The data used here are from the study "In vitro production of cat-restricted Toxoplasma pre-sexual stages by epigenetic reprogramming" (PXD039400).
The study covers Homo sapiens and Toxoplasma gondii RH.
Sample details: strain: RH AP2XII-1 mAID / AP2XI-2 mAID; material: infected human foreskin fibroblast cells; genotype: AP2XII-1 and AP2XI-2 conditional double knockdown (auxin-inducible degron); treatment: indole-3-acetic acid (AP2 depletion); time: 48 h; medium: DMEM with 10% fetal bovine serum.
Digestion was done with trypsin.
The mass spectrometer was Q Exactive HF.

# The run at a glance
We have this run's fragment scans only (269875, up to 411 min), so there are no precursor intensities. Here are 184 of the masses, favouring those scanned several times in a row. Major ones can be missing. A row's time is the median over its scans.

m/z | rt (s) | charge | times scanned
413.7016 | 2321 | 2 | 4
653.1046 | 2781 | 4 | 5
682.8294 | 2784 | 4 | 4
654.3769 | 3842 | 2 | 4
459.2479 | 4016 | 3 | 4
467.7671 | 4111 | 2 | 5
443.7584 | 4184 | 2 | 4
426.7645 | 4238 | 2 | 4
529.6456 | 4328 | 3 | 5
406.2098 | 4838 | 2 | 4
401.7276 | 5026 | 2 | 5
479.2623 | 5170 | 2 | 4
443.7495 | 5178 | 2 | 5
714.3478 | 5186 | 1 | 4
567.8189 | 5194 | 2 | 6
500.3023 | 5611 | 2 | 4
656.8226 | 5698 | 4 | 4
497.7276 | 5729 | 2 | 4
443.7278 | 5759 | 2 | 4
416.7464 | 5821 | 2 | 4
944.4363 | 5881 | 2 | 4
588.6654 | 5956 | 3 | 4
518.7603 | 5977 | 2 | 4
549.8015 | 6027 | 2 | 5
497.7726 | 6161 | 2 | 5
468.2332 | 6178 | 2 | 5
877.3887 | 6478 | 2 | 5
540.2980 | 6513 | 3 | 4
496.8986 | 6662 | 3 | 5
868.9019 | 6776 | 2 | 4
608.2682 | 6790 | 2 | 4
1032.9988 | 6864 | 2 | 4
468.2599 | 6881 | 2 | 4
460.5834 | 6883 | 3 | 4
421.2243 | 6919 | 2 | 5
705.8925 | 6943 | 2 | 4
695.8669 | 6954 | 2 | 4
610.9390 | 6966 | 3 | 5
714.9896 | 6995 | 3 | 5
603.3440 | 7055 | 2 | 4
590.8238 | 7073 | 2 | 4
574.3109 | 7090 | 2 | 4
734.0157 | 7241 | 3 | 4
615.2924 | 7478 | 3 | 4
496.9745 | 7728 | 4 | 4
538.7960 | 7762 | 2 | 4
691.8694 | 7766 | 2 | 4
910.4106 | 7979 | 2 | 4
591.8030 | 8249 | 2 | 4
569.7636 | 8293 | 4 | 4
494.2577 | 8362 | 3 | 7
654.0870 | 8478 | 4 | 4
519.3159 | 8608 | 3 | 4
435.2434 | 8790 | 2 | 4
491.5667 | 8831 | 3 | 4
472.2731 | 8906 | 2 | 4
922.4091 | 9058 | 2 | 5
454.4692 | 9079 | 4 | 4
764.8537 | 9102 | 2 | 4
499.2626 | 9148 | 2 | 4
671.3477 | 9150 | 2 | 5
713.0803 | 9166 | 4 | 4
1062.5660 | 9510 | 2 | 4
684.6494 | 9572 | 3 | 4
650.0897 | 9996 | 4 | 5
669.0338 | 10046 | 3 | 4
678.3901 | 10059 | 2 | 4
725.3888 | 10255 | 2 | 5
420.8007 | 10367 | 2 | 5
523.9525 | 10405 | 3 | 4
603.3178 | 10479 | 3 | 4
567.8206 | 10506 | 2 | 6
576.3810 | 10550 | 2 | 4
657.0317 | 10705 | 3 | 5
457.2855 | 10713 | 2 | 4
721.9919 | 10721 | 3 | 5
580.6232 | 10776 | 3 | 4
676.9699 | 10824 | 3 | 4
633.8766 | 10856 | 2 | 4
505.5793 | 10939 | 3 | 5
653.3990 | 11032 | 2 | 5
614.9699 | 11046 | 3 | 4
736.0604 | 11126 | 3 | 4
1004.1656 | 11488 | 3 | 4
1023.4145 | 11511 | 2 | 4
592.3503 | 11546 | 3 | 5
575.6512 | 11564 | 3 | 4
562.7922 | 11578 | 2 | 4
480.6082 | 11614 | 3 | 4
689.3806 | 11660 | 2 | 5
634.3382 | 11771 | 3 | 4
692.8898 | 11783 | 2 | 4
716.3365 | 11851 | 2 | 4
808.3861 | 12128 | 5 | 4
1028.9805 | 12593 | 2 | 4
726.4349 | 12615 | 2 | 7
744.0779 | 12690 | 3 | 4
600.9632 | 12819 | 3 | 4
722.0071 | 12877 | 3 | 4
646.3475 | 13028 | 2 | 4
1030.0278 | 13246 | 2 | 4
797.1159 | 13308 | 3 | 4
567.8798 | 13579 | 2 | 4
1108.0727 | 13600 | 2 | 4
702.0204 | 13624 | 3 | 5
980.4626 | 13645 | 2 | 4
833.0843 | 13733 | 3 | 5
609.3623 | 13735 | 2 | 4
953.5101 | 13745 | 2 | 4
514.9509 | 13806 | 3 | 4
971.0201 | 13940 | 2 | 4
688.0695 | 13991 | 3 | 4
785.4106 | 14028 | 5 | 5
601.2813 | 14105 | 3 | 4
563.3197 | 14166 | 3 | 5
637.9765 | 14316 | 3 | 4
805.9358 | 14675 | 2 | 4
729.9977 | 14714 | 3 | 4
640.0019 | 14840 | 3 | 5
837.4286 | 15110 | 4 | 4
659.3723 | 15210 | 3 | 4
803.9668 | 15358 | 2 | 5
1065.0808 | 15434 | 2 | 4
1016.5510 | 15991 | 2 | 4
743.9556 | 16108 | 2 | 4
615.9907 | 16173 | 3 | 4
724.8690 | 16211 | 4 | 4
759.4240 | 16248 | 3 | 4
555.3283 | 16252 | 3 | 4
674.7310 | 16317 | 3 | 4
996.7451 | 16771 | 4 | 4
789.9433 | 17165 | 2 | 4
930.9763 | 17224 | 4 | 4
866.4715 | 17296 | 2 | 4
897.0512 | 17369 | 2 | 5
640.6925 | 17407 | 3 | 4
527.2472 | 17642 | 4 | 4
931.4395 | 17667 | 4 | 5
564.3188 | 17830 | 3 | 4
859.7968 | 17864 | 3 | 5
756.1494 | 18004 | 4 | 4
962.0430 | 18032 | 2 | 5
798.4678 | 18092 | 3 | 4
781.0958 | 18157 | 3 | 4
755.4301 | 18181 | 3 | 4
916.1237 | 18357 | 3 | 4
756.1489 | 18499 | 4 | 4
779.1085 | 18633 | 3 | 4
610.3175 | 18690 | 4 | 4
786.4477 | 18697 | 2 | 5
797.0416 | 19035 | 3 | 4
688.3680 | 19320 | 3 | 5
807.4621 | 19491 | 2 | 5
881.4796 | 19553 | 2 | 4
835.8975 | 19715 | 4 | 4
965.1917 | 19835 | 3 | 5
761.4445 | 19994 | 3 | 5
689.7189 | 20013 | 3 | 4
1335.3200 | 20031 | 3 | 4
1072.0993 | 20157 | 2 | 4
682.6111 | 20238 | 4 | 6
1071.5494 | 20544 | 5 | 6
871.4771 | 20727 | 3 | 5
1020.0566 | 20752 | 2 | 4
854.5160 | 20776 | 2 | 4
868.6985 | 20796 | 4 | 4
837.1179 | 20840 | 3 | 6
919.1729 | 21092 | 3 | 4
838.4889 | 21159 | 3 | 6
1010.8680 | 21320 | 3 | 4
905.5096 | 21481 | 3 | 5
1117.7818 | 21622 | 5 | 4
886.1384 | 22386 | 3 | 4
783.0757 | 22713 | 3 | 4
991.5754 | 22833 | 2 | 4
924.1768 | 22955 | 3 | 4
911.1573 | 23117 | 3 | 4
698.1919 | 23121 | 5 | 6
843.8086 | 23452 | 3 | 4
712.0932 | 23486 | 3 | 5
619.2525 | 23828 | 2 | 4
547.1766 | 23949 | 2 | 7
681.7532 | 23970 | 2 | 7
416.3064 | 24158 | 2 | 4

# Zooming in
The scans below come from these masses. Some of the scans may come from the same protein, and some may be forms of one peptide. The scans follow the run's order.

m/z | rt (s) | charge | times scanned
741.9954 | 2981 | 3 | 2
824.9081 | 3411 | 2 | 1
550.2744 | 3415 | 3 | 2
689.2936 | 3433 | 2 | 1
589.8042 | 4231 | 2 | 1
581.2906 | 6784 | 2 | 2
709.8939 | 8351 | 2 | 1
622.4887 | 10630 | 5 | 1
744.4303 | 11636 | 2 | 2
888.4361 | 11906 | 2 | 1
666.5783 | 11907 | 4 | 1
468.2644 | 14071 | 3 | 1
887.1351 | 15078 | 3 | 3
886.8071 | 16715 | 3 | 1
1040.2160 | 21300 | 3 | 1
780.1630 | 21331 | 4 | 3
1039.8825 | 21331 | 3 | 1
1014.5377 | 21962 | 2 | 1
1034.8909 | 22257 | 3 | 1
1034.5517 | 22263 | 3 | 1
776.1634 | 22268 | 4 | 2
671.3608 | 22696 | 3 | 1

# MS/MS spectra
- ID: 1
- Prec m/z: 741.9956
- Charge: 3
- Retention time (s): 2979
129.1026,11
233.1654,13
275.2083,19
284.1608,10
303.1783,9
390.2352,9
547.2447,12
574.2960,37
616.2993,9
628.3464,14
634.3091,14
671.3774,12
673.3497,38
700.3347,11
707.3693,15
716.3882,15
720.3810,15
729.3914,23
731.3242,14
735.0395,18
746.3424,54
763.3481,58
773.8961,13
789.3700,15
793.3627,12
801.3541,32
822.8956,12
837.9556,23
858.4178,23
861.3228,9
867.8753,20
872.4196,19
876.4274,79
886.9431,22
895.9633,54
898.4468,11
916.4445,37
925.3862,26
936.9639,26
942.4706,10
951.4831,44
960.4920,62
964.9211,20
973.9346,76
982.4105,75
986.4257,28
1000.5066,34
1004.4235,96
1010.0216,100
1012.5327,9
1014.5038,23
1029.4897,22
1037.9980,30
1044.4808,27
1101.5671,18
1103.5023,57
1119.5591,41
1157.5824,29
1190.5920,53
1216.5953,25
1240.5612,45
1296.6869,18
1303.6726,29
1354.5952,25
Peak labels: {"1004.4235": "y10", "982.4105": "y18²⁺", "1103.5023": "y11", "746.3424": "y8", "1240.5612": "y12", "574.2960": "y6", "801.3541": "y15-H2O²⁺", "986.4257": "y10-H2O", "925.3862": "y17²⁺", "1354.5952": "y13", "867.8753": "y16²⁺", "233.1654": "a2"}
Likeliest peptide: FLNDDQHNHVEEGDGEVGGR - 90%

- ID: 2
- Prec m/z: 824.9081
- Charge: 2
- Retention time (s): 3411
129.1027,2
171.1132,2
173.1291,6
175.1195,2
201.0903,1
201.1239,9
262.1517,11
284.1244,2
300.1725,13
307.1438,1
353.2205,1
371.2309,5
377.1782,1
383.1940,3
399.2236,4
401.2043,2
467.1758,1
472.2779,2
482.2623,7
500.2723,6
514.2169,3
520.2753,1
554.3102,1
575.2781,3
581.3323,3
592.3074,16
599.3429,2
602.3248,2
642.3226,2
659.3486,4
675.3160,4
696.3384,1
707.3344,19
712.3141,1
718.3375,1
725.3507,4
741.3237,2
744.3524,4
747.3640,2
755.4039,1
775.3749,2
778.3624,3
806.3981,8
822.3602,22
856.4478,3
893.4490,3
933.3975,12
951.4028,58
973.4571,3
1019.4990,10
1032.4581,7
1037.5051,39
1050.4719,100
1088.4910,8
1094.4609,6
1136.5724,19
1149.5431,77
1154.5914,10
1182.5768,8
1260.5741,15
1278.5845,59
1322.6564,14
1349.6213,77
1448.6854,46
Peak labels: {"1050.4719": "y9", "1349.6213": "y12", "1149.5431": "y10", "1278.5845": "y11", "951.4028": "y8", "1448.6854": "y13", "822.3602": "y7", "707.3344": "y6", "592.3074": "y5", "1260.5741": "y11-H2O", "933.3975": "y8-H2O", "262.1517": "y2", "201.1239": "b2", "482.2623": "b5-H2O", "1032.4581": "y9-H2O", "173.1291": "a2", "500.2723": "b5", "371.2309": "b4", "675.3160": "y12²⁺", "399.2236": "int(VVAE)", "575.2781": "y10²⁺", "581.3323": "b6-H2O", "599.3429": "b6", "175.1195": "y1", "472.2779": "a5", "171.1132": "int(VA)", "377.1782": "y3", "353.2205": "b4-H2O"}
Likeliest peptide: TVVAEVVEDDSKDSR - 99%
Probably co-isolated: TPEGEVSGSFGPTTAGR (2+, m/z 825.39): b5 514.2169, y6 602.3248, y7 659.3486, y9 893.4490, y11 1037.5051, y12 1136.5724

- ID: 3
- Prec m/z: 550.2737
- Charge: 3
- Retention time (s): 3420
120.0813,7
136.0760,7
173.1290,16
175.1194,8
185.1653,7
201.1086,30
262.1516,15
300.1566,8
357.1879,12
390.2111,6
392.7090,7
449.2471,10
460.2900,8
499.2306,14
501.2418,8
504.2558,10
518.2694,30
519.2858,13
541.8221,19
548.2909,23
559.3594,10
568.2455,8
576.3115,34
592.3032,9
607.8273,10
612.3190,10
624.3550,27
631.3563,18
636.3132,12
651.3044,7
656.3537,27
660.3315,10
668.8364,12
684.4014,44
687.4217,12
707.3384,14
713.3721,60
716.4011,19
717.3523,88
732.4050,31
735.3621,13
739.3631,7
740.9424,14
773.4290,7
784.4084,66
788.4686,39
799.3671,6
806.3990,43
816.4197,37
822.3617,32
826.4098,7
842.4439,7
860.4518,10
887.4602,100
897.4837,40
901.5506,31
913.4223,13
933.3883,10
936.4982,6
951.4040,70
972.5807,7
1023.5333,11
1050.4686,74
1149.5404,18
The same neutral mass as scan 2, in a different charge state and at about the same time. Shared peaks include scan 2's y1, y2, y5, y6, y7, y8, y9 and y10.
Peak labels: {"1050.4686": "y9", "951.4040": "y8", "822.3617": "y7", "1149.5404": "y10", "173.1290": "a2", "262.1516": "y2", "707.3384": "y6", "933.3883": "y8-H2O", "592.3032": "y5", "175.1194": "y1"}
Likeliest peptide: TVVAEVVEDDSKDSR - 99%

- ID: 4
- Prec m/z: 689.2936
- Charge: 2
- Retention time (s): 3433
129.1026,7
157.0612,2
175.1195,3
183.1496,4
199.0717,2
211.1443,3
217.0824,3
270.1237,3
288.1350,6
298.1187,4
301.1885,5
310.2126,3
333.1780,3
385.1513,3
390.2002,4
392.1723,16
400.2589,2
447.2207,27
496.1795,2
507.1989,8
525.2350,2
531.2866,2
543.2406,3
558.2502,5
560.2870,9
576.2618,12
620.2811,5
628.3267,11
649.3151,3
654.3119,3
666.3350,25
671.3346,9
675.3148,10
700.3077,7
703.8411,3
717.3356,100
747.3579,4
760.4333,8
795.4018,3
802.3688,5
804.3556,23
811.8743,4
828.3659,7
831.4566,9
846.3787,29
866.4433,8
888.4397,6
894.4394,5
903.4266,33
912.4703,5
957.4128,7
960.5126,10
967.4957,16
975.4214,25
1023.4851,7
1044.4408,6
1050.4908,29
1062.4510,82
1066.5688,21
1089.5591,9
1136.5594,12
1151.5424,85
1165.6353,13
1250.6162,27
Peak labels: {"717.3356": "y6", "1062.4510": "y9", "846.3787": "y7", "975.4214": "y8", "392.1723": "y3", "507.1989": "y4", "828.3659": "y7-H2O", "700.3077": "y6-NH3", "957.4128": "y8-H2O", "288.1350": "a2", "1044.4408": "y9-H2O", "620.2811": "y5", "298.1187": "b2-H2O", "385.1513": "b3-H2O", "175.1195": "y1"}
Likeliest peptide: EWSEEPIDC[Carbamidomethyl]GR - 99%
Probably co-isolated: KVTFVEDC[Carbamidomethyl]VGPK (2+, m/z 689.86): y3 301.1885, y4 400.2589, y5 560.2870, y6 675.3148, y7 804.3556, y8 903.4266, y9 1050.4908, y10 1151.5424, y11 1250.6162

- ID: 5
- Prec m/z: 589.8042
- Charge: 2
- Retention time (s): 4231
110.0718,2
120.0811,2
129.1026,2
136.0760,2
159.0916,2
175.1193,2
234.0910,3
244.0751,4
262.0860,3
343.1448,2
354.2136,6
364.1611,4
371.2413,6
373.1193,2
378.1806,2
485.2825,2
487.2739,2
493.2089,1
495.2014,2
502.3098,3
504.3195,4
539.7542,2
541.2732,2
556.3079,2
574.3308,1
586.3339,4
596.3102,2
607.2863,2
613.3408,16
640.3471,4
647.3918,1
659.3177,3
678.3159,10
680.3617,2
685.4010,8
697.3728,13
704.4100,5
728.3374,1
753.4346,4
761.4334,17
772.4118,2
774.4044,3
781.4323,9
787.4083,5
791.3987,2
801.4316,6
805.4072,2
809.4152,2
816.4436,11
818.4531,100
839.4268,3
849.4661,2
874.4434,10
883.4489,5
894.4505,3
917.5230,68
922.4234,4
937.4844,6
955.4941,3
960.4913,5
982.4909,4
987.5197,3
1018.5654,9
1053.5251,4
Peak labels: {"818.4531": "y8", "917.5230": "y9", "761.4334": "y7", "1018.5654": "y10", "801.4316": "y8-NH3", "354.2136": "y3-NH3", "371.2413": "y3", "704.4100": "y6", "244.0751": "b2-H2O", "262.0860": "b2", "234.0910": "a2", "175.1193": "y1", "343.1448": "b3-H2O", "136.0760": "Y immonium", "647.3918": "y5"}
Likeliest peptide: C[Carbamidomethyl]TVGGGYLPVR - 99%
Probably co-isolated: RLTNQPALSFVGEHAK (3+, m/z 589.99): b4 485.2825, y5 541.2732, b5 613.3408, y6 640.3471, b7 781.4323, y7 787.4083, y8 874.4434

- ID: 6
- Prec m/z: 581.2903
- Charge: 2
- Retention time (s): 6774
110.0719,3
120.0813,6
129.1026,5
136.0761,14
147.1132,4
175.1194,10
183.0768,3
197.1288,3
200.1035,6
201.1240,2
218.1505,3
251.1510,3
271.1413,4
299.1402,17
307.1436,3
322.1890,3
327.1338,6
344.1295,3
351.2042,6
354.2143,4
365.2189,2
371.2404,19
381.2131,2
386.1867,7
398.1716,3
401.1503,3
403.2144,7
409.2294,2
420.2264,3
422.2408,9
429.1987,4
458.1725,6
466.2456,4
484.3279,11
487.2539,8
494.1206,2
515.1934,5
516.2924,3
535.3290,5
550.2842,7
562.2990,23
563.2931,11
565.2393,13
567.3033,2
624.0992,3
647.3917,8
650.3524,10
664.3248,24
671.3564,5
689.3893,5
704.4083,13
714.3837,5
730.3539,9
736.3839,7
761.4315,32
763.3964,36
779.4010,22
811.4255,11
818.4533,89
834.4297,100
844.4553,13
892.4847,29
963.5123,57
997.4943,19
Relative to scan 5, this peptide measures about 17.03 Da lighter. Recurring here: that scan's y1, y3, y5, y6, y7 and y8.
Peak labels: {"818.4533": "y8", "761.4315": "y7", "371.2404": "y3", "136.0761": "Y immonium", "704.4083": "y6", "484.3279": "y4", "175.1194": "y1", "647.3917": "y5", "458.1725": "b5", "515.1934": "b6", "354.2143": "y3-NH3", "271.1413": "int(VGGG)", "401.1503": "b4", "344.1295": "b3"}
Likeliest peptide: C[Pyro-carbamidomethyl]TVGGGYLPVR - 70%

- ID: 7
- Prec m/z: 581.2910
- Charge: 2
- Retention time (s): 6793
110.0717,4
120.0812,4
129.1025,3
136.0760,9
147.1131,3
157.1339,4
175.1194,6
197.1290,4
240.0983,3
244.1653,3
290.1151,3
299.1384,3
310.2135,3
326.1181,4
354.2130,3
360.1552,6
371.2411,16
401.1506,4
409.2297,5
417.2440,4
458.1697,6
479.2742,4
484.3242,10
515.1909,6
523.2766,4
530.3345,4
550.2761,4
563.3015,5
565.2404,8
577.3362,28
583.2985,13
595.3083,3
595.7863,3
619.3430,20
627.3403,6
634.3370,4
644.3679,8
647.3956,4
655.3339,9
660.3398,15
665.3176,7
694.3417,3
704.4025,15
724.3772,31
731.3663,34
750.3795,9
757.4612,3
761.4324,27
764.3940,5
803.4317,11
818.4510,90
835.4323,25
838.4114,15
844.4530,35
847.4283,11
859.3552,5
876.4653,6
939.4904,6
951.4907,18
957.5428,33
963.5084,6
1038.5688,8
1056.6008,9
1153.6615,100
Against scan 5, this peptide measures about 17.03 Da lighter. Recurring here: that scan's y1, y3, y5, y6, y7 and y8.
Peak labels: {"818.4510": "y8", "761.4324": "y7", "371.2411": "y3", "704.4025": "y6", "484.3242": "y4", "136.0760": "Y immonium", "458.1697": "b5", "515.1909": "b6", "175.1194": "y1", "401.1506": "b4", "326.1181": "b3-H2O", "647.3956": "y5", "310.2135": "int(LPV)", "354.2130": "y3-NH3"}
Likeliest peptide: C[Pyro-carbamidomethyl]TVGGGYLPVR - 70%

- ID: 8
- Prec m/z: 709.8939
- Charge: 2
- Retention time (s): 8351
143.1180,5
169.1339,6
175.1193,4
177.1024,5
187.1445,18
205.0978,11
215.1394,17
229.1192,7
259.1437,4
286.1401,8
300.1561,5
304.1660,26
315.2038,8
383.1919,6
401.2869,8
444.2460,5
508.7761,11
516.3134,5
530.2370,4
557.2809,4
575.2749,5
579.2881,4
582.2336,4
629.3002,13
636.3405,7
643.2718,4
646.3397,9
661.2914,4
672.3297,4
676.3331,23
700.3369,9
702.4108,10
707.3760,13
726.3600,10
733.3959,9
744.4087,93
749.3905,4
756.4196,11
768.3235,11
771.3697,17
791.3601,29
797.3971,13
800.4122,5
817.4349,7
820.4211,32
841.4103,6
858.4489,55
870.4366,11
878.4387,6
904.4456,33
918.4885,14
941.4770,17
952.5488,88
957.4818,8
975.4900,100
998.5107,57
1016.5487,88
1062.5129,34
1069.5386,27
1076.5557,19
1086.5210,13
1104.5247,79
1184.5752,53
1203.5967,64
Peak labels: {"952.5488": "y10-CH4SO", "1016.5487": "y10", "820.4211": "y8", "304.1660": "b3", "205.0978": "b2", "508.7761": "y10²⁺", "177.1024": "a2", "749.3905": "y7"}
Likeliest peptide: GFVVPVADM[Oxidation]VAAVK - 90%
Probably co-isolated: TLVEALDTMEAPK (2+, m/z 709.37): b2 215.1394, y3 315.2038, y4 444.2460, y6 676.3331, y7 791.3601, y8 904.4456, y9 975.4900, y10 1104.5247, y11 1203.5967

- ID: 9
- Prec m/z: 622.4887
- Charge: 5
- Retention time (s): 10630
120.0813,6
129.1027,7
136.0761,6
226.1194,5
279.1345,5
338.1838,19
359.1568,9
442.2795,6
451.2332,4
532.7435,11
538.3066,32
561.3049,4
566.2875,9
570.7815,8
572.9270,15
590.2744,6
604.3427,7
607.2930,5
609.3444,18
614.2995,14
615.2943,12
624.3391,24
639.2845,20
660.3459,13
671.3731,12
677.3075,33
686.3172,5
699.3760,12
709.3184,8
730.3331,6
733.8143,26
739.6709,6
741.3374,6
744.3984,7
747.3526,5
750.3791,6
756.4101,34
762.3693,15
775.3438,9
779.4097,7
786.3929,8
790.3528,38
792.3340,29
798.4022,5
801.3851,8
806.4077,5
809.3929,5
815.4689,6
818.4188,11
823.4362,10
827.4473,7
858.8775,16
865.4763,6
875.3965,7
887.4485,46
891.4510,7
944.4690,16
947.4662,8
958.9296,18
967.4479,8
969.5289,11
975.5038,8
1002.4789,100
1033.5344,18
Peak labels: {"790.3528": "y14²⁺", "677.3075": "y5", "792.3340": "y6", "733.8143": "y13²⁺", "338.1838": "y2", "958.9296": "y17²⁺", "858.8775": "y15²⁺", "572.9270": "y15³⁺", "532.7435": "y9²⁺", "775.3438": "b8-NH3", "875.3965": "b9-H2O", "590.2744": "y4", "730.3331": "b21³⁺", "136.0761": "Y immonium", "451.2332": "int(IAEH)"}
Likeliest peptide: GNTPHDGITWIAEHLADTDSGKDSHDYR - 90%
Probably co-isolated: DKDMFAPFFK (2+, m/z 623.30): b3 359.1568, y4 538.3066, y5 609.3444, y6 756.4101, y7 887.4485, y8 1002.4789

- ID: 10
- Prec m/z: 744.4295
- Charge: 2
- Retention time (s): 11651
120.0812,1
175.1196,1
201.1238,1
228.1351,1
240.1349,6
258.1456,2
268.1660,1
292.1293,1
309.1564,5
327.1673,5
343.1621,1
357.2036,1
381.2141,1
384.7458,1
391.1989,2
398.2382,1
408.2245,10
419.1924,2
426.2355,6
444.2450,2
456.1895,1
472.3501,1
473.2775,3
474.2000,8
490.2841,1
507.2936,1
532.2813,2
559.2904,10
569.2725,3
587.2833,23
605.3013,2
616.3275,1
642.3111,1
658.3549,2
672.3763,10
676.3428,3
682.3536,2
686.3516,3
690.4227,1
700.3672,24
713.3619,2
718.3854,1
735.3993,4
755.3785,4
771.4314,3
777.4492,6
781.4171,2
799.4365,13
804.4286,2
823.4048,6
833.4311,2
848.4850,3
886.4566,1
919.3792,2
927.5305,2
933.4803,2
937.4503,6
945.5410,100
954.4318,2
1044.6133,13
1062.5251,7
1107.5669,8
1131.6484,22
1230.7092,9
Peak labels: {"945.5410": "y8", "700.3672": "int(PASW[Dioxidation]LI)", "587.2833": "int(PASW[Dioxidation]L)", "1131.6484": "y10", "1044.6133": "y9", "1230.7092": "y11", "474.2000": "int(PASW[Dioxidation])", "777.4492": "y6", "240.1349": "b3-H2O", "426.2355": "b5-H2O", "473.2775": "y8²⁺", "848.4850": "y7", "258.1456": "b3", "419.1924": "int(SW[Dioxidation]L)", "927.5305": "y8-H2O", "444.2450": "b5", "532.2813": "int(SW[Dioxidation]LI)", "268.1660": "int(VPA)", "201.1238": "int(TV)", "472.3501": "y4", "690.4227": "y5"}
Likeliest peptide: GTVVSVPASW[Dioxidation]LIVK - 90%

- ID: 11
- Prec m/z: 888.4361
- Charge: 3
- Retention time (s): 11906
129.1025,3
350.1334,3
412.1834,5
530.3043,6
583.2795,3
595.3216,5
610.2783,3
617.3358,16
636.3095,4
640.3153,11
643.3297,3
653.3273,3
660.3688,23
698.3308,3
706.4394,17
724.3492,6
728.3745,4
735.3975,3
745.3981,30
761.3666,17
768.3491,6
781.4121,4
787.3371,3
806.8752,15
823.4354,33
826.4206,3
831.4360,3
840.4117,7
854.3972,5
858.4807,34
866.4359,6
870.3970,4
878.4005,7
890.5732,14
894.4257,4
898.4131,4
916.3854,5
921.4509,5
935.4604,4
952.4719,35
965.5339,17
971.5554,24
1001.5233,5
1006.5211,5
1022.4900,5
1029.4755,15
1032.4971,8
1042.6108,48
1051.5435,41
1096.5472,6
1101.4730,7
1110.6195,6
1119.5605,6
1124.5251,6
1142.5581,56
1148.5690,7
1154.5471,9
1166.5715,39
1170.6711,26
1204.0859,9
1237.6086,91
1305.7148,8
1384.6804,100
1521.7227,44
Peak labels: {"1384.6804": "y12", "1237.6086": "y11", "1142.5581": "b10", "1521.7227": "y13", "1051.5435": "y9", "1166.5715": "y10", "952.4719": "y8", "823.4354": "y7", "660.3688": "y6", "761.3666": "y13²⁺", "806.8752": "b14²⁺", "1029.4755": "b9", "640.3153": "b11²⁺", "1148.5690": "y10-H2O", "1096.5472": "y19²⁺", "1124.5251": "b10-H2O", "916.3854": "b8", "935.4604": "y8-NH3", "643.3297": "y6-NH3", "583.2795": "b5-H2O", "787.3371": "b7"}
Likeliest peptide: KEVDEGEELLHFADVEYPTSISR - 99%

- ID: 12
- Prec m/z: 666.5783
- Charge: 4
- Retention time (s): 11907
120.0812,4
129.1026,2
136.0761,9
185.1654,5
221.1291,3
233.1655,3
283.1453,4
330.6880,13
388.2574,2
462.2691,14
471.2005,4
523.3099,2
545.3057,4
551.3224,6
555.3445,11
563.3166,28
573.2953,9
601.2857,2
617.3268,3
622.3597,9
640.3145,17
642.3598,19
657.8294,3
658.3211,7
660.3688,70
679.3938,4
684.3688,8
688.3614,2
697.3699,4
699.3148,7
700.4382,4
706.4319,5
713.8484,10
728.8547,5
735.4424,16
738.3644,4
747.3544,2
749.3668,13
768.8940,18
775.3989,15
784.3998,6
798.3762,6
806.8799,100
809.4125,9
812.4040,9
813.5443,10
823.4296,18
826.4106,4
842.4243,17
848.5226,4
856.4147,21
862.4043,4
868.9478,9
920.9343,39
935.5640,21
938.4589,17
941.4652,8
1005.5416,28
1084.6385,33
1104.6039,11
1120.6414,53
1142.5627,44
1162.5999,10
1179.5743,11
Same neutral mass as scan 11, in a different charge state and at about the same time. Recurring here: scan 11's b10, b11²⁺, b14²⁺, y6 and y7.
Peak labels: {"806.8799": "b14²⁺", "660.3688": "y6", "1142.5627": "b10", "920.9343": "b16²⁺", "563.3166": "y5", "856.4147": "b15²⁺", "642.3598": "y6-H2O", "823.4296": "y7", "640.3145": "b11²⁺", "462.2691": "y4", "749.3668": "b13²⁺", "330.6880": "y6²⁺", "713.8484": "b12²⁺", "136.0761": "Y immonium", "120.0812": "F immonium", "471.2005": "int(HFAD)", "545.3057": "y5-H2O", "601.2857": "b5"}
Likeliest peptide: KEVDEGEELLHFADVEYPTSISR - 99%
Probably co-isolated: LVGQSIIAYLQK (2+, m/z 666.90): y3 388.2574, y4 551.3224, y5 622.3597, y6 735.4424, y7 848.5226, y8 935.5640, y10 1120.6414

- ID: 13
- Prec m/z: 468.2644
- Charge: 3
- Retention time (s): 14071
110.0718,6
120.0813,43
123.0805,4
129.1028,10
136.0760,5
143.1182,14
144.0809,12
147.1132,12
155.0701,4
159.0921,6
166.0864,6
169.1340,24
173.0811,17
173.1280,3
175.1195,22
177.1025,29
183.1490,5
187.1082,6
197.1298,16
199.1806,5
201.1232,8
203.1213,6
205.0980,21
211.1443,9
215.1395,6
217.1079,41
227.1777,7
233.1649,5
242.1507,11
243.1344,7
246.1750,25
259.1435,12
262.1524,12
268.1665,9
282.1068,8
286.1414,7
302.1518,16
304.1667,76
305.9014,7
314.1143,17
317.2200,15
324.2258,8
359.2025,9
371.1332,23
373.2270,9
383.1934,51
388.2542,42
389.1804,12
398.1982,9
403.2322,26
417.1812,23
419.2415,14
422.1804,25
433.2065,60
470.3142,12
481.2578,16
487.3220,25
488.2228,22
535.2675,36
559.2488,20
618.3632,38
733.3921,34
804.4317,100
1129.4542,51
Relative to scan 8, the neutral mass is about 16.00 Da lighter. Shared peaks include scan 8's b2 and b3. Shifted by that mass: that scan's y7 to 733.3921, y8 to 804.4317.
Peak labels: {"804.4317": "y8", "304.1667": "b3", "383.1934": "int(PVAD)", "120.0813": "F immonium", "388.2542": "y4", "618.3632": "y6", "733.3921": "y7", "177.1025": "a2", "403.2322": "b4", "487.3220": "y5", "417.1812": "int(VADM)", "205.0980": "b2", "302.1518": "int(MVA)", "317.2200": "y3", "147.1132": "y1", "242.1507": "int(VAA)", "129.1028": "y1-H2O", "268.1665": "int(PVA)", "286.1414": "int(VAD)"}
Likeliest peptide: GFVVPVADMVAAVK - 99%

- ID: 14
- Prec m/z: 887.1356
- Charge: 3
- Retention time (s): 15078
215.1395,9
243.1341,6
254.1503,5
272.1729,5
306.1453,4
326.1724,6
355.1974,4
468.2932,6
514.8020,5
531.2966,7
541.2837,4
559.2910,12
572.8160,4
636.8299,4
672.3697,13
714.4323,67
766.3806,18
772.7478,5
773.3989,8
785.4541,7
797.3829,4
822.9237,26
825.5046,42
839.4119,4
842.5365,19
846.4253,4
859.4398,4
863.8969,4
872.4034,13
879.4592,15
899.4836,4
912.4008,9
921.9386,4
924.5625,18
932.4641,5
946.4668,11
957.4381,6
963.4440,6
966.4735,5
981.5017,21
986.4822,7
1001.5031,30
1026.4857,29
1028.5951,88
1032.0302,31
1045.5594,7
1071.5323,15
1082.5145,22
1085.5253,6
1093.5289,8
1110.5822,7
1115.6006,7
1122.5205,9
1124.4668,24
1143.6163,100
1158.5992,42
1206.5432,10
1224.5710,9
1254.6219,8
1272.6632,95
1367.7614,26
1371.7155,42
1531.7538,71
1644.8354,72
Peak labels: {"1143.6163": "y10", "1272.6632": "y11", "1028.5951": "y9", "1644.8354": "y14", "1531.7538": "y13", "714.4323": "y6", "1158.5992": "y21²⁺", "1371.7155": "y12", "825.5046": "y7-NH3", "1032.0302": "y18²⁺", "822.9237": "y14²⁺", "981.5017": "y17²⁺", "842.5365": "y7", "766.3806": "y13²⁺", "1071.5323": "b20²⁺", "879.4592": "y15²⁺", "215.1395": "a2", "326.1724": "b3-H2O", "243.1341": "b2", "254.1503": "int(PGV)", "514.8020": "y9²⁺", "272.1729": "y2", "636.8299": "y11²⁺", "306.1453": "int(TGF)", "355.1974": "int(EKP)"}
Likeliest peptide: ELTPGVTGFILC[Carbamidomethyl]VEN[Deamidated]GEKPVFVPR - 99%

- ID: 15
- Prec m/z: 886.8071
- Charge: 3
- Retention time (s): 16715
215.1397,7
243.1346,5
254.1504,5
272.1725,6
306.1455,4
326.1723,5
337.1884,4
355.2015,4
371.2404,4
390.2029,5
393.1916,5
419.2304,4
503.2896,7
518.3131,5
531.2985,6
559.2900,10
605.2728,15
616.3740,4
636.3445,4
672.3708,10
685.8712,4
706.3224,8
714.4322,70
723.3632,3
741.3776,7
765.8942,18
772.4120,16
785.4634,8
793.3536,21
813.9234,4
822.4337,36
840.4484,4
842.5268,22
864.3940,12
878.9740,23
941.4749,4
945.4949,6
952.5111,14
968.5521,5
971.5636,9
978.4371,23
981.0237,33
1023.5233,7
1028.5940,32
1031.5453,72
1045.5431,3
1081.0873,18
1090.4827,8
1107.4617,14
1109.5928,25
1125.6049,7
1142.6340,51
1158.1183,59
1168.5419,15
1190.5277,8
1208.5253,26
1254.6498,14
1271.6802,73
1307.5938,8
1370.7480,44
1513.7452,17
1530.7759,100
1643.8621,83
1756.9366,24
Relative to scan 14, the neutral mass is about 0.99 Da lighter. Shared peaks include scan 14's b2, y2, y6, y7 and y9. Shifted by that mass, divided by the ion's charge: that scan's y10 to 1142.6340, y11 to 1271.6802, y11²⁺ to 636.3445, y12 to 1370.7480, y13 to 1530.7759.
Peak labels: {"1530.7759": "y13", "1643.8621": "y14", "1271.6802": "y11", "1031.5453": "y18²⁺", "714.4322": "y6", "1158.1183": "y21²⁺", "1142.6340": "y10", "1370.7480": "y12", "822.4337": "y14²⁺", "981.0237": "y17²⁺", "1028.5940": "y9", "1109.5928": "y20²⁺", "1756.9366": "y15", "878.9740": "y15²⁺", "842.5268": "y7", "765.8942": "y13²⁺", "1081.0873": "y19²⁺", "1513.7452": "y13-NH3", "772.4120": "y21³⁺", "952.5111": "y16²⁺", "1254.6498": "y11-NH3", "559.2900": "int(PGVTGF)", "971.5636": "y8", "1125.6049": "y10-NH3", "215.1397": "a2", "272.1725": "y2", "518.3131": "y4", "243.1346": "b2", "326.1723": "b3-H2O", "254.1504": "int(PGV)", "355.2015": "int(EKP)", "306.1455": "int(TGF)", "685.8712": "y12²⁺", "419.2304": "int(TGFI)", "813.9234": "y14-NH3²⁺", "371.2404": "y3", "636.3445": "y11²⁺", "337.1884": "int(EKP-H2O)"}
Likeliest peptide: ELTPGVTGFILC[Carbamidomethyl]VENGEKPVFVPR - 99%

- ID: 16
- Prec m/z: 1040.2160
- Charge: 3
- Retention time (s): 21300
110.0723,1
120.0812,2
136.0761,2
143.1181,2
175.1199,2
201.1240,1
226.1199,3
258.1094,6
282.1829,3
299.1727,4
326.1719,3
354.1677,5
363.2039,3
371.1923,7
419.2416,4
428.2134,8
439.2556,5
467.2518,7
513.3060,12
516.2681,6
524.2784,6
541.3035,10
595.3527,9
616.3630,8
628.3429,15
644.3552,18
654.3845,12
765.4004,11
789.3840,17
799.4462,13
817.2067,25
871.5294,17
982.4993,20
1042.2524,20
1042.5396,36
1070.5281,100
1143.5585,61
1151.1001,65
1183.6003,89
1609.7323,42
Peak labels: {"1070.5281": "y18²⁺", "644.3552": "int(PQPALH)", "628.3429": "y5", "513.3060": "a5", "654.3845": "b6", "765.4004": "y6", "541.3035": "b5", "428.2134": "b4", "371.1923": "int(IQE)", "524.2784": "b5-NH3", "299.1727": "b3", "419.2416": "int(PALH)", "282.1829": "int(PAL)", "120.0812": "F immonium", "175.1199": "y1", "143.1181": "a2", "136.0761": "Y immonium", "110.0723": "H immonium"}
Likeliest peptide: GIQELLVPQPALHLLSYFDAM[Oxidation]HPENLR at M+1 - 60%; or GIQELLVPQ[Deamidated]PALHLLSYFDAM[Oxidation]HPENLR - 25%
Either deamidation, or the instrument picked a heavier isotope.

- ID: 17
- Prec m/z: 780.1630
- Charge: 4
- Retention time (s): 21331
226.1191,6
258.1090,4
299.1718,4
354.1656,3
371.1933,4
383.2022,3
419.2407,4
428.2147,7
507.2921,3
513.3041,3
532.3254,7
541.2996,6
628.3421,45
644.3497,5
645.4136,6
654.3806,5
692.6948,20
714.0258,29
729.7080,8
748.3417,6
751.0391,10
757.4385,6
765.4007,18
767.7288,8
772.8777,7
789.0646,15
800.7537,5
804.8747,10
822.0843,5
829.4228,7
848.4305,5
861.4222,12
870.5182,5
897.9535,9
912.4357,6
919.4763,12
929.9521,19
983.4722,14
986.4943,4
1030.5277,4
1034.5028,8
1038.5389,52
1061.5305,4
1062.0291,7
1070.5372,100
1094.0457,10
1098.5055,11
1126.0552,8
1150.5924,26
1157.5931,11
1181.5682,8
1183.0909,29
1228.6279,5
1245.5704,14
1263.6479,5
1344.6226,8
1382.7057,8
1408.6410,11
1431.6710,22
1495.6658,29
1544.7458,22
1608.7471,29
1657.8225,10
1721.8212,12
Peak labels: {"1070.5372": "y18²⁺", "1038.5389": "y18-CH4SO²⁺", "628.3421": "y5", "1183.0909": "y20²⁺", "714.0258": "y18³⁺", "1608.7471": "y13", "1495.6658": "y12", "1431.6710": "y12-CH4SO", "1544.7458": "y13-CH4SO", "929.9521": "y15²⁺", "765.4007": "y6", "789.0646": "y20³⁺", "1245.5704": "y10", "983.4722": "y8", "1721.8212": "y14", "861.4222": "y14²⁺", "919.4763": "y8-CH4SO", "1408.6410": "y11", "1098.5055": "y9", "804.8747": "y13²⁺", "897.9535": "y15-CH4SO²⁺", "1181.5682": "y10-CH4SO", "1126.0552": "y19-NH3²⁺", "1034.5028": "y9-CH4SO", "772.8777": "y13-CH4SO²⁺", "428.2147": "b4", "532.3254": "int(PALHL)", "1062.0291": "y18-NH3²⁺", "829.4228": "y14-CH4SO²⁺", "541.2996": "b5", "645.4136": "int(PALHLL)", "748.3417": "y12²⁺", "226.1191": "int(PQ)", "912.4357": "y7", "822.0843": "y21³⁺", "644.3497": "int(PQPALH)", "654.3806": "b6", "419.2407": "int(PALH)", "986.4943": "y16²⁺", "371.1933": "int(IQE)", "299.1718": "b3", "258.1090": "int(QE)", "1061.5305": "y18-H2O²⁺", "383.2022": "y6²⁺", "513.3041": "a5", "507.2921": "int(PQPAL)"}
Likeliest peptide: GIQELLVPQPALHLLSYFDAM[Oxidation]HPENLR - 99%

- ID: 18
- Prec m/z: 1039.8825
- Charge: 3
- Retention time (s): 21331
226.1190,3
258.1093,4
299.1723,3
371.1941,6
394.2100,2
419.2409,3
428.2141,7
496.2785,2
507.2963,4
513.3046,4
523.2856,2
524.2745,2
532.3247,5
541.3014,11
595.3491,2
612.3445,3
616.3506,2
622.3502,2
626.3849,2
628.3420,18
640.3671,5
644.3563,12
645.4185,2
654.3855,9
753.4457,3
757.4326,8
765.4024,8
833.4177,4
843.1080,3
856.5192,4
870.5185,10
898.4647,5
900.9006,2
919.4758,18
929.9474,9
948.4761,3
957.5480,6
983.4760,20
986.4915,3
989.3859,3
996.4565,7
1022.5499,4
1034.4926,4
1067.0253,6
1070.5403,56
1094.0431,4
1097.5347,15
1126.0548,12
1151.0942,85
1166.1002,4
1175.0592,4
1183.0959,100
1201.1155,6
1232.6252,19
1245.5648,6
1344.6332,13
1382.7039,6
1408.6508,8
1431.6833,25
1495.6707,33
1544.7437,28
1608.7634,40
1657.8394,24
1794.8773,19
Same neutral mass as scan 17, in a different charge state and at about the same time. Shared peaks include that scan's y10, y11, y12, y13, y15²⁺, y16²⁺, y18²⁺ and y20²⁺.
Peak labels: {"1183.0959": "y20²⁺", "1151.0942": "y20-CH4SO²⁺", "1070.5403": "y18²⁺", "1608.7634": "y13", "1495.6707": "y12", "1657.8394": "y14-CH4SO", "983.4760": "y8", "1232.6252": "y21²⁺", "919.4758": "y8-CH4SO", "628.3420": "y5", "1344.6332": "y11-CH4SO", "644.3563": "int(PQPALH)", "1126.0548": "y19-NH3²⁺", "541.3014": "b5", "929.9474": "y15²⁺", "654.3855": "b6", "765.4024": "y6", "1408.6508": "y11", "428.2141": "b4", "1245.5648": "y10", "371.1941": "int(IQE)", "532.3247": "int(PALHL)", "513.3046": "a5", "258.1093": "int(QE)", "507.2963": "int(PQPAL)", "753.4457": "b7", "226.1190": "int(PQ)", "419.2409": "int(PALH)", "299.1723": "b3", "986.4915": "y16²⁺", "524.2745": "b5-NH3", "626.3849": "a6", "394.2100": "int(PQPA)", "523.2856": "b5-H2O"}
Likeliest peptide: GIQELLVPQPALHLLSYFDAM[Oxidation]HPENLR - 99%

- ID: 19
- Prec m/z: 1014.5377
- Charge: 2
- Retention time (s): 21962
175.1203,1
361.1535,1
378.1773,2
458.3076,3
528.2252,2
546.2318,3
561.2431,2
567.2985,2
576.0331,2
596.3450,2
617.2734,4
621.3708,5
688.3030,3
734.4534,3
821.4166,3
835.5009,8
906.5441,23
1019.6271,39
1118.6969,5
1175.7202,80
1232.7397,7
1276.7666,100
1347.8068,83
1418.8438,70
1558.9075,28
Peak labels: {"1276.7666": "y12", "1347.8068": "y13", "1175.7202": "y11", "1418.8438": "y14", "1019.6271": "y9", "1558.9075": "y16-CH4SO", "906.5441": "y8", "835.5009": "y7", "621.3708": "y5", "1118.6969": "y10", "617.2734": "b8-CH4SO", "734.4534": "y6", "458.3076": "y4", "546.2318": "b7-CH4SO", "688.3030": "b9-CH4SO", "175.1203": "y1"}
Likeliest peptide: GAGGYGM[Oxidation]AATGVIATLYGLLR - 99%

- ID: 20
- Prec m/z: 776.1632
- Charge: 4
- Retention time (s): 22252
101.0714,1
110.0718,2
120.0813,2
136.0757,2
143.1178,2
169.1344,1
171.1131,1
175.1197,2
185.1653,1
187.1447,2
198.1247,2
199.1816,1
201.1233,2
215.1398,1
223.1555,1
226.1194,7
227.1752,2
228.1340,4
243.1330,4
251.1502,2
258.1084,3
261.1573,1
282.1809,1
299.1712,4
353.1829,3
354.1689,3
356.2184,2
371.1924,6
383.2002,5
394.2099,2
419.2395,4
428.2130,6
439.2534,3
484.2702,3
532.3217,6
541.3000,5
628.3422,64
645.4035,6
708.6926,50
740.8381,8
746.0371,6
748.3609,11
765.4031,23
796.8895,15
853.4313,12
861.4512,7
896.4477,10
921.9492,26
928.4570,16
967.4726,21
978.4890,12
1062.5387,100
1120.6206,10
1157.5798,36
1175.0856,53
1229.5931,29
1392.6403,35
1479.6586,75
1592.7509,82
Compared with scan 17, this peptide measures about 16.00 Da lighter. Recurring here: scan 17's b3, b4, b5, y5, y6 and y6²⁺. Shifted by that mass: that scan's y7 to 896.4477, y8 to 967.4726, y10 to 1229.5931, y11 to 1392.6403, y12 to 1479.6586.
Peak labels: {"1062.5387": "y18²⁺", "1592.7509": "y13", "1479.6586": "y12", "628.3422": "y5", "1175.0856": "y20²⁺", "708.6926": "y18³⁺", "1392.6403": "y11", "1229.5931": "y10", "921.9492": "y15²⁺", "765.4031": "y6", "967.4726": "y8", "796.8895": "y13²⁺", "978.4890": "y16²⁺", "853.4313": "y14²⁺", "748.3609": "y6-NH3", "896.4477": "y7", "226.1194": "int(PQ)", "428.2130": "b4", "532.3217": "int(PALHL)", "371.1924": "int(IQE)", "383.2002": "y6²⁺", "541.3000": "b5", "299.1712": "b3", "243.1330": "int(EL)", "228.1340": "int(NL)", "419.2395": "int(PALH)", "258.1084": "int(QE)", "353.1829": "int(IQE-H2O)", "251.1502": "int(LH)", "394.2099": "int(PQPA)", "356.2184": "int(ELL)", "110.0718": "H immonium", "120.0813": "F immonium", "201.1233": "int(LS)", "143.1178": "a2", "227.1752": "int(LL)", "175.1197": "y1", "136.0757": "Y immonium", "198.1247": "int(PQ-CO)", "215.1398": "int(EL-CO)", "282.1809": "int(PAL)", "199.1816": "int(LL-CO)", "171.1131": "b2", "101.0714": "Q immonium", "223.1555": "int(LH-CO)"}
Likeliest peptide: GIQELLVPQPALHLLSYFDAMHPENLR - 99%

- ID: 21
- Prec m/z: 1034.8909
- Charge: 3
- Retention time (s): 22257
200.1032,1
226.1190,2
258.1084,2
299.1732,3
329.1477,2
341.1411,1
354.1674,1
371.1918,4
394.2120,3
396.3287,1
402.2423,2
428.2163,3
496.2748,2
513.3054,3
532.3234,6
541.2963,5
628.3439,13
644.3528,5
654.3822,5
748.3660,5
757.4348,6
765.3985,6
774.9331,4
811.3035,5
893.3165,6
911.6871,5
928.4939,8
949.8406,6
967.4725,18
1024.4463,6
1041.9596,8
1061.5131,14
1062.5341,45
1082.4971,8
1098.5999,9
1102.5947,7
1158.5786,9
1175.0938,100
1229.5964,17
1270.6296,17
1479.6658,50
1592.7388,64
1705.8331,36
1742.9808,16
Peak labels: {"1175.0938": "y20²⁺", "1592.7388": "y13", "1479.6658": "y12", "1062.5341": "y18²⁺", "1705.8331": "y14", "967.4725": "y8", "1229.5964": "y10", "628.3439": "y5", "1082.4971": "y9", "532.3234": "int(PALHL)", "765.3985": "y6", "644.3528": "int(PQPALH)", "541.2963": "b5", "748.3660": "y6-NH3", "654.3822": "b6", "371.1918": "int(IQE)", "428.2163": "b4", "513.3054": "a5", "299.1732": "b3", "226.1190": "int(PQ)", "402.2423": "y3", "258.1084": "int(QE)"}
Likeliest peptide: GIQELLVPQPALHLLSYFDAMHPENLR at M+1 - 99%

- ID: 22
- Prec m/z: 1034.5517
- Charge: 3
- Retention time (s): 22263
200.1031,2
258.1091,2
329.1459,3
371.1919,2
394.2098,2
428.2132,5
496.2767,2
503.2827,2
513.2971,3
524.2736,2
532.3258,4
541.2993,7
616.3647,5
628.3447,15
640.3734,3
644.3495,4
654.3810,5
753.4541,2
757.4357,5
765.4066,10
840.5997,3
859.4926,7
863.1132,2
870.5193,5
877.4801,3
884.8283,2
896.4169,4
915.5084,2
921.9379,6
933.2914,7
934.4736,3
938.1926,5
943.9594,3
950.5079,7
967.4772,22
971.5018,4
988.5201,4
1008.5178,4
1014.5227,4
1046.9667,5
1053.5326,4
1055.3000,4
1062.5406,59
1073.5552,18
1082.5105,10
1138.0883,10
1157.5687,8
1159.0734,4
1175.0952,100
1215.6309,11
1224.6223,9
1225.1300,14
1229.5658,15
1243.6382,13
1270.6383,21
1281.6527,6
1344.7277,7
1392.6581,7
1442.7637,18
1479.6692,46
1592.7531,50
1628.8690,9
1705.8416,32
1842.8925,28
Same neutral mass as scan 20, at another charge and at about the same time. Recurring here: that scan's y8, y10, y11, y12, y13, y15²⁺, y18²⁺ and y20²⁺.
Peak labels: {"1175.0952": "y20²⁺", "1062.5406": "y18²⁺", "1592.7531": "y13", "1479.6692": "y12", "1705.8416": "y14", "1842.8925": "y15", "967.4772": "y8", "1229.5658": "y10", "628.3447": "y5", "1225.1300": "y21²⁺ isotope", "1215.6309": "y21-H2O²⁺", "765.4066": "y6", "1082.5105": "y9", "1224.6223": "y21²⁺", "541.2993": "b5", "1392.6581": "y11", "921.9379": "y15²⁺", "654.3810": "b6", "428.2132": "b4", "532.3258": "int(PALHL)", "644.3495": "int(PQPALH)", "1053.5326": "y18-H2O²⁺", "371.1919": "int(IQE)", "394.2098": "int(PQPA)", "258.1091": "int(QE)", "524.2736": "b5-NH3", "753.4541": "b7"}
Likeliest peptide: GIQELLVPQPALHLLSYFDAMHPENLR - 99%

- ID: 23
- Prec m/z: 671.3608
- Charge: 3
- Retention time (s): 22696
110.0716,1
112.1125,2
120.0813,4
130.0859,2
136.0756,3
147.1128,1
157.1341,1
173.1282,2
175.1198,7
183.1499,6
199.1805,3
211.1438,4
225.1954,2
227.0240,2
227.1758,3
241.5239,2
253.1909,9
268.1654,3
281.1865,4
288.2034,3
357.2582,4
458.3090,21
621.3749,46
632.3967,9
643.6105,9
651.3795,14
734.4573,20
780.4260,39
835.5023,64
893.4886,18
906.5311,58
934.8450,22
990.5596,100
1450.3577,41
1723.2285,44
Against scan 19, this peptide measures about 16.00 Da lighter. Shared peaks include that scan's y1, y4, y5, y6, y7 and y8.
Peak labels: {"835.5023": "y7", "906.5311": "y8", "621.3749": "y5", "458.3090": "y4", "734.4573": "y6", "175.1198": "y1", "288.2034": "y2", "136.0756": "Y immonium"}
Likeliest peptide: GAGGYGMAATGVIATLYGLLR - 90%

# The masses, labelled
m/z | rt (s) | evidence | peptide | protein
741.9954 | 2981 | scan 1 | FLNDDQHNHVEEGDGEVGGR | Transmembrane protein (A0A125YFF8)
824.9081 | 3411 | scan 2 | TVVAEVVEDDSKDSR | Transmembrane protein (A0A125YFF8)
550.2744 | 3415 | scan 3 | TVVAEVVEDDSKDSR | Transmembrane protein (A0A125YFF8)
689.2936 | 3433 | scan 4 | EWSEEPIDC[Carbamidomethyl]GR | Transmembrane protein (A0A125YFF8)
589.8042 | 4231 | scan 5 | C[Carbamidomethyl]TVGGGYLPVR | Transmembrane protein (A0A125YFF8)
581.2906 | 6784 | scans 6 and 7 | C[Pyro-carbamidomethyl]TVGGGYLPVR (uncertain) | Transmembrane protein (A0A125YFF8), if the peptide is right
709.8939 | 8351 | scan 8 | GFVVPVADM[Oxidation]VAAVK | Transmembrane protein (A0A125YFF8)
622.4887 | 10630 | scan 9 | GNTPHDGITWIAEHLADTDSGKDSHDYR | Transmembrane protein (A0A125YFF8)
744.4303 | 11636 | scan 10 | GTVVSVPASW[Dioxidation]LIVK | Transmembrane protein (A0A125YFF8)
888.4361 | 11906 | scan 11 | KEVDEGEELLHFADVEYPTSISR | Transmembrane protein (A0A125YFF8)
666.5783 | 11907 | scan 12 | KEVDEGEELLHFADVEYPTSISR | Transmembrane protein (A0A125YFF8)
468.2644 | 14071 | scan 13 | GFVVPVADMVAAVK | Transmembrane protein (A0A125YFF8)
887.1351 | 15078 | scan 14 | ELTPGVTGFILC[Carbamidomethyl]VEN[Deamidated]GEKPVFVPR | Transmembrane protein (A0A125YFF8)
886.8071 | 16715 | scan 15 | ELTPGVTGFILC[Carbamidomethyl]VENGEKPVFVPR | Transmembrane protein (A0A125YFF8)
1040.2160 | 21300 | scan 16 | GIQELLVPQPALHLLSYFDAM[Oxidation]HPENLR at M+1 (uncertain) | Transmembrane protein (A0A125YFF8)
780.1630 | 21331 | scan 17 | GIQELLVPQPALHLLSYFDAM[Oxidation]HPENLR | Transmembrane protein (A0A125YFF8)
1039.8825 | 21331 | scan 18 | GIQELLVPQPALHLLSYFDAM[Oxidation]HPENLR | Transmembrane protein (A0A125YFF8)
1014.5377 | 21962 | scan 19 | GAGGYGM[Oxidation]AATGVIATLYGLLR | Transmembrane protein (A0A125YFF8)
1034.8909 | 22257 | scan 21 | GIQELLVPQPALHLLSYFDAMHPENLR at M+1 | Transmembrane protein (A0A125YFF8)
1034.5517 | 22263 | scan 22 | GIQELLVPQPALHLLSYFDAMHPENLR | Transmembrane protein (A0A125YFF8)
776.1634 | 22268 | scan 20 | GIQELLVPQPALHLLSYFDAMHPENLR | Transmembrane protein (A0A125YFF8)
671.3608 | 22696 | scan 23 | GAGGYGMAATGVIATLYGLLR | Transmembrane protein (A0A125YFF8)

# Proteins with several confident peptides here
- Scans 1, 2, 3, 4, 5, 8, 9, 10, 11, 12, 13, 14, 15, 16, 17, 18, 19, 20, 21, 22 and 23: 11 peptides of Transmembrane protein (TGVEG_258870, A0A125YFF8, Toxoplasma gondii). These scans cover residues 198-245, 321-335, 487-500, 502-523, 527-563, 569-592, 791-817 and 851-871 of its 916 residues. Scans 6 and 7 may belong here too.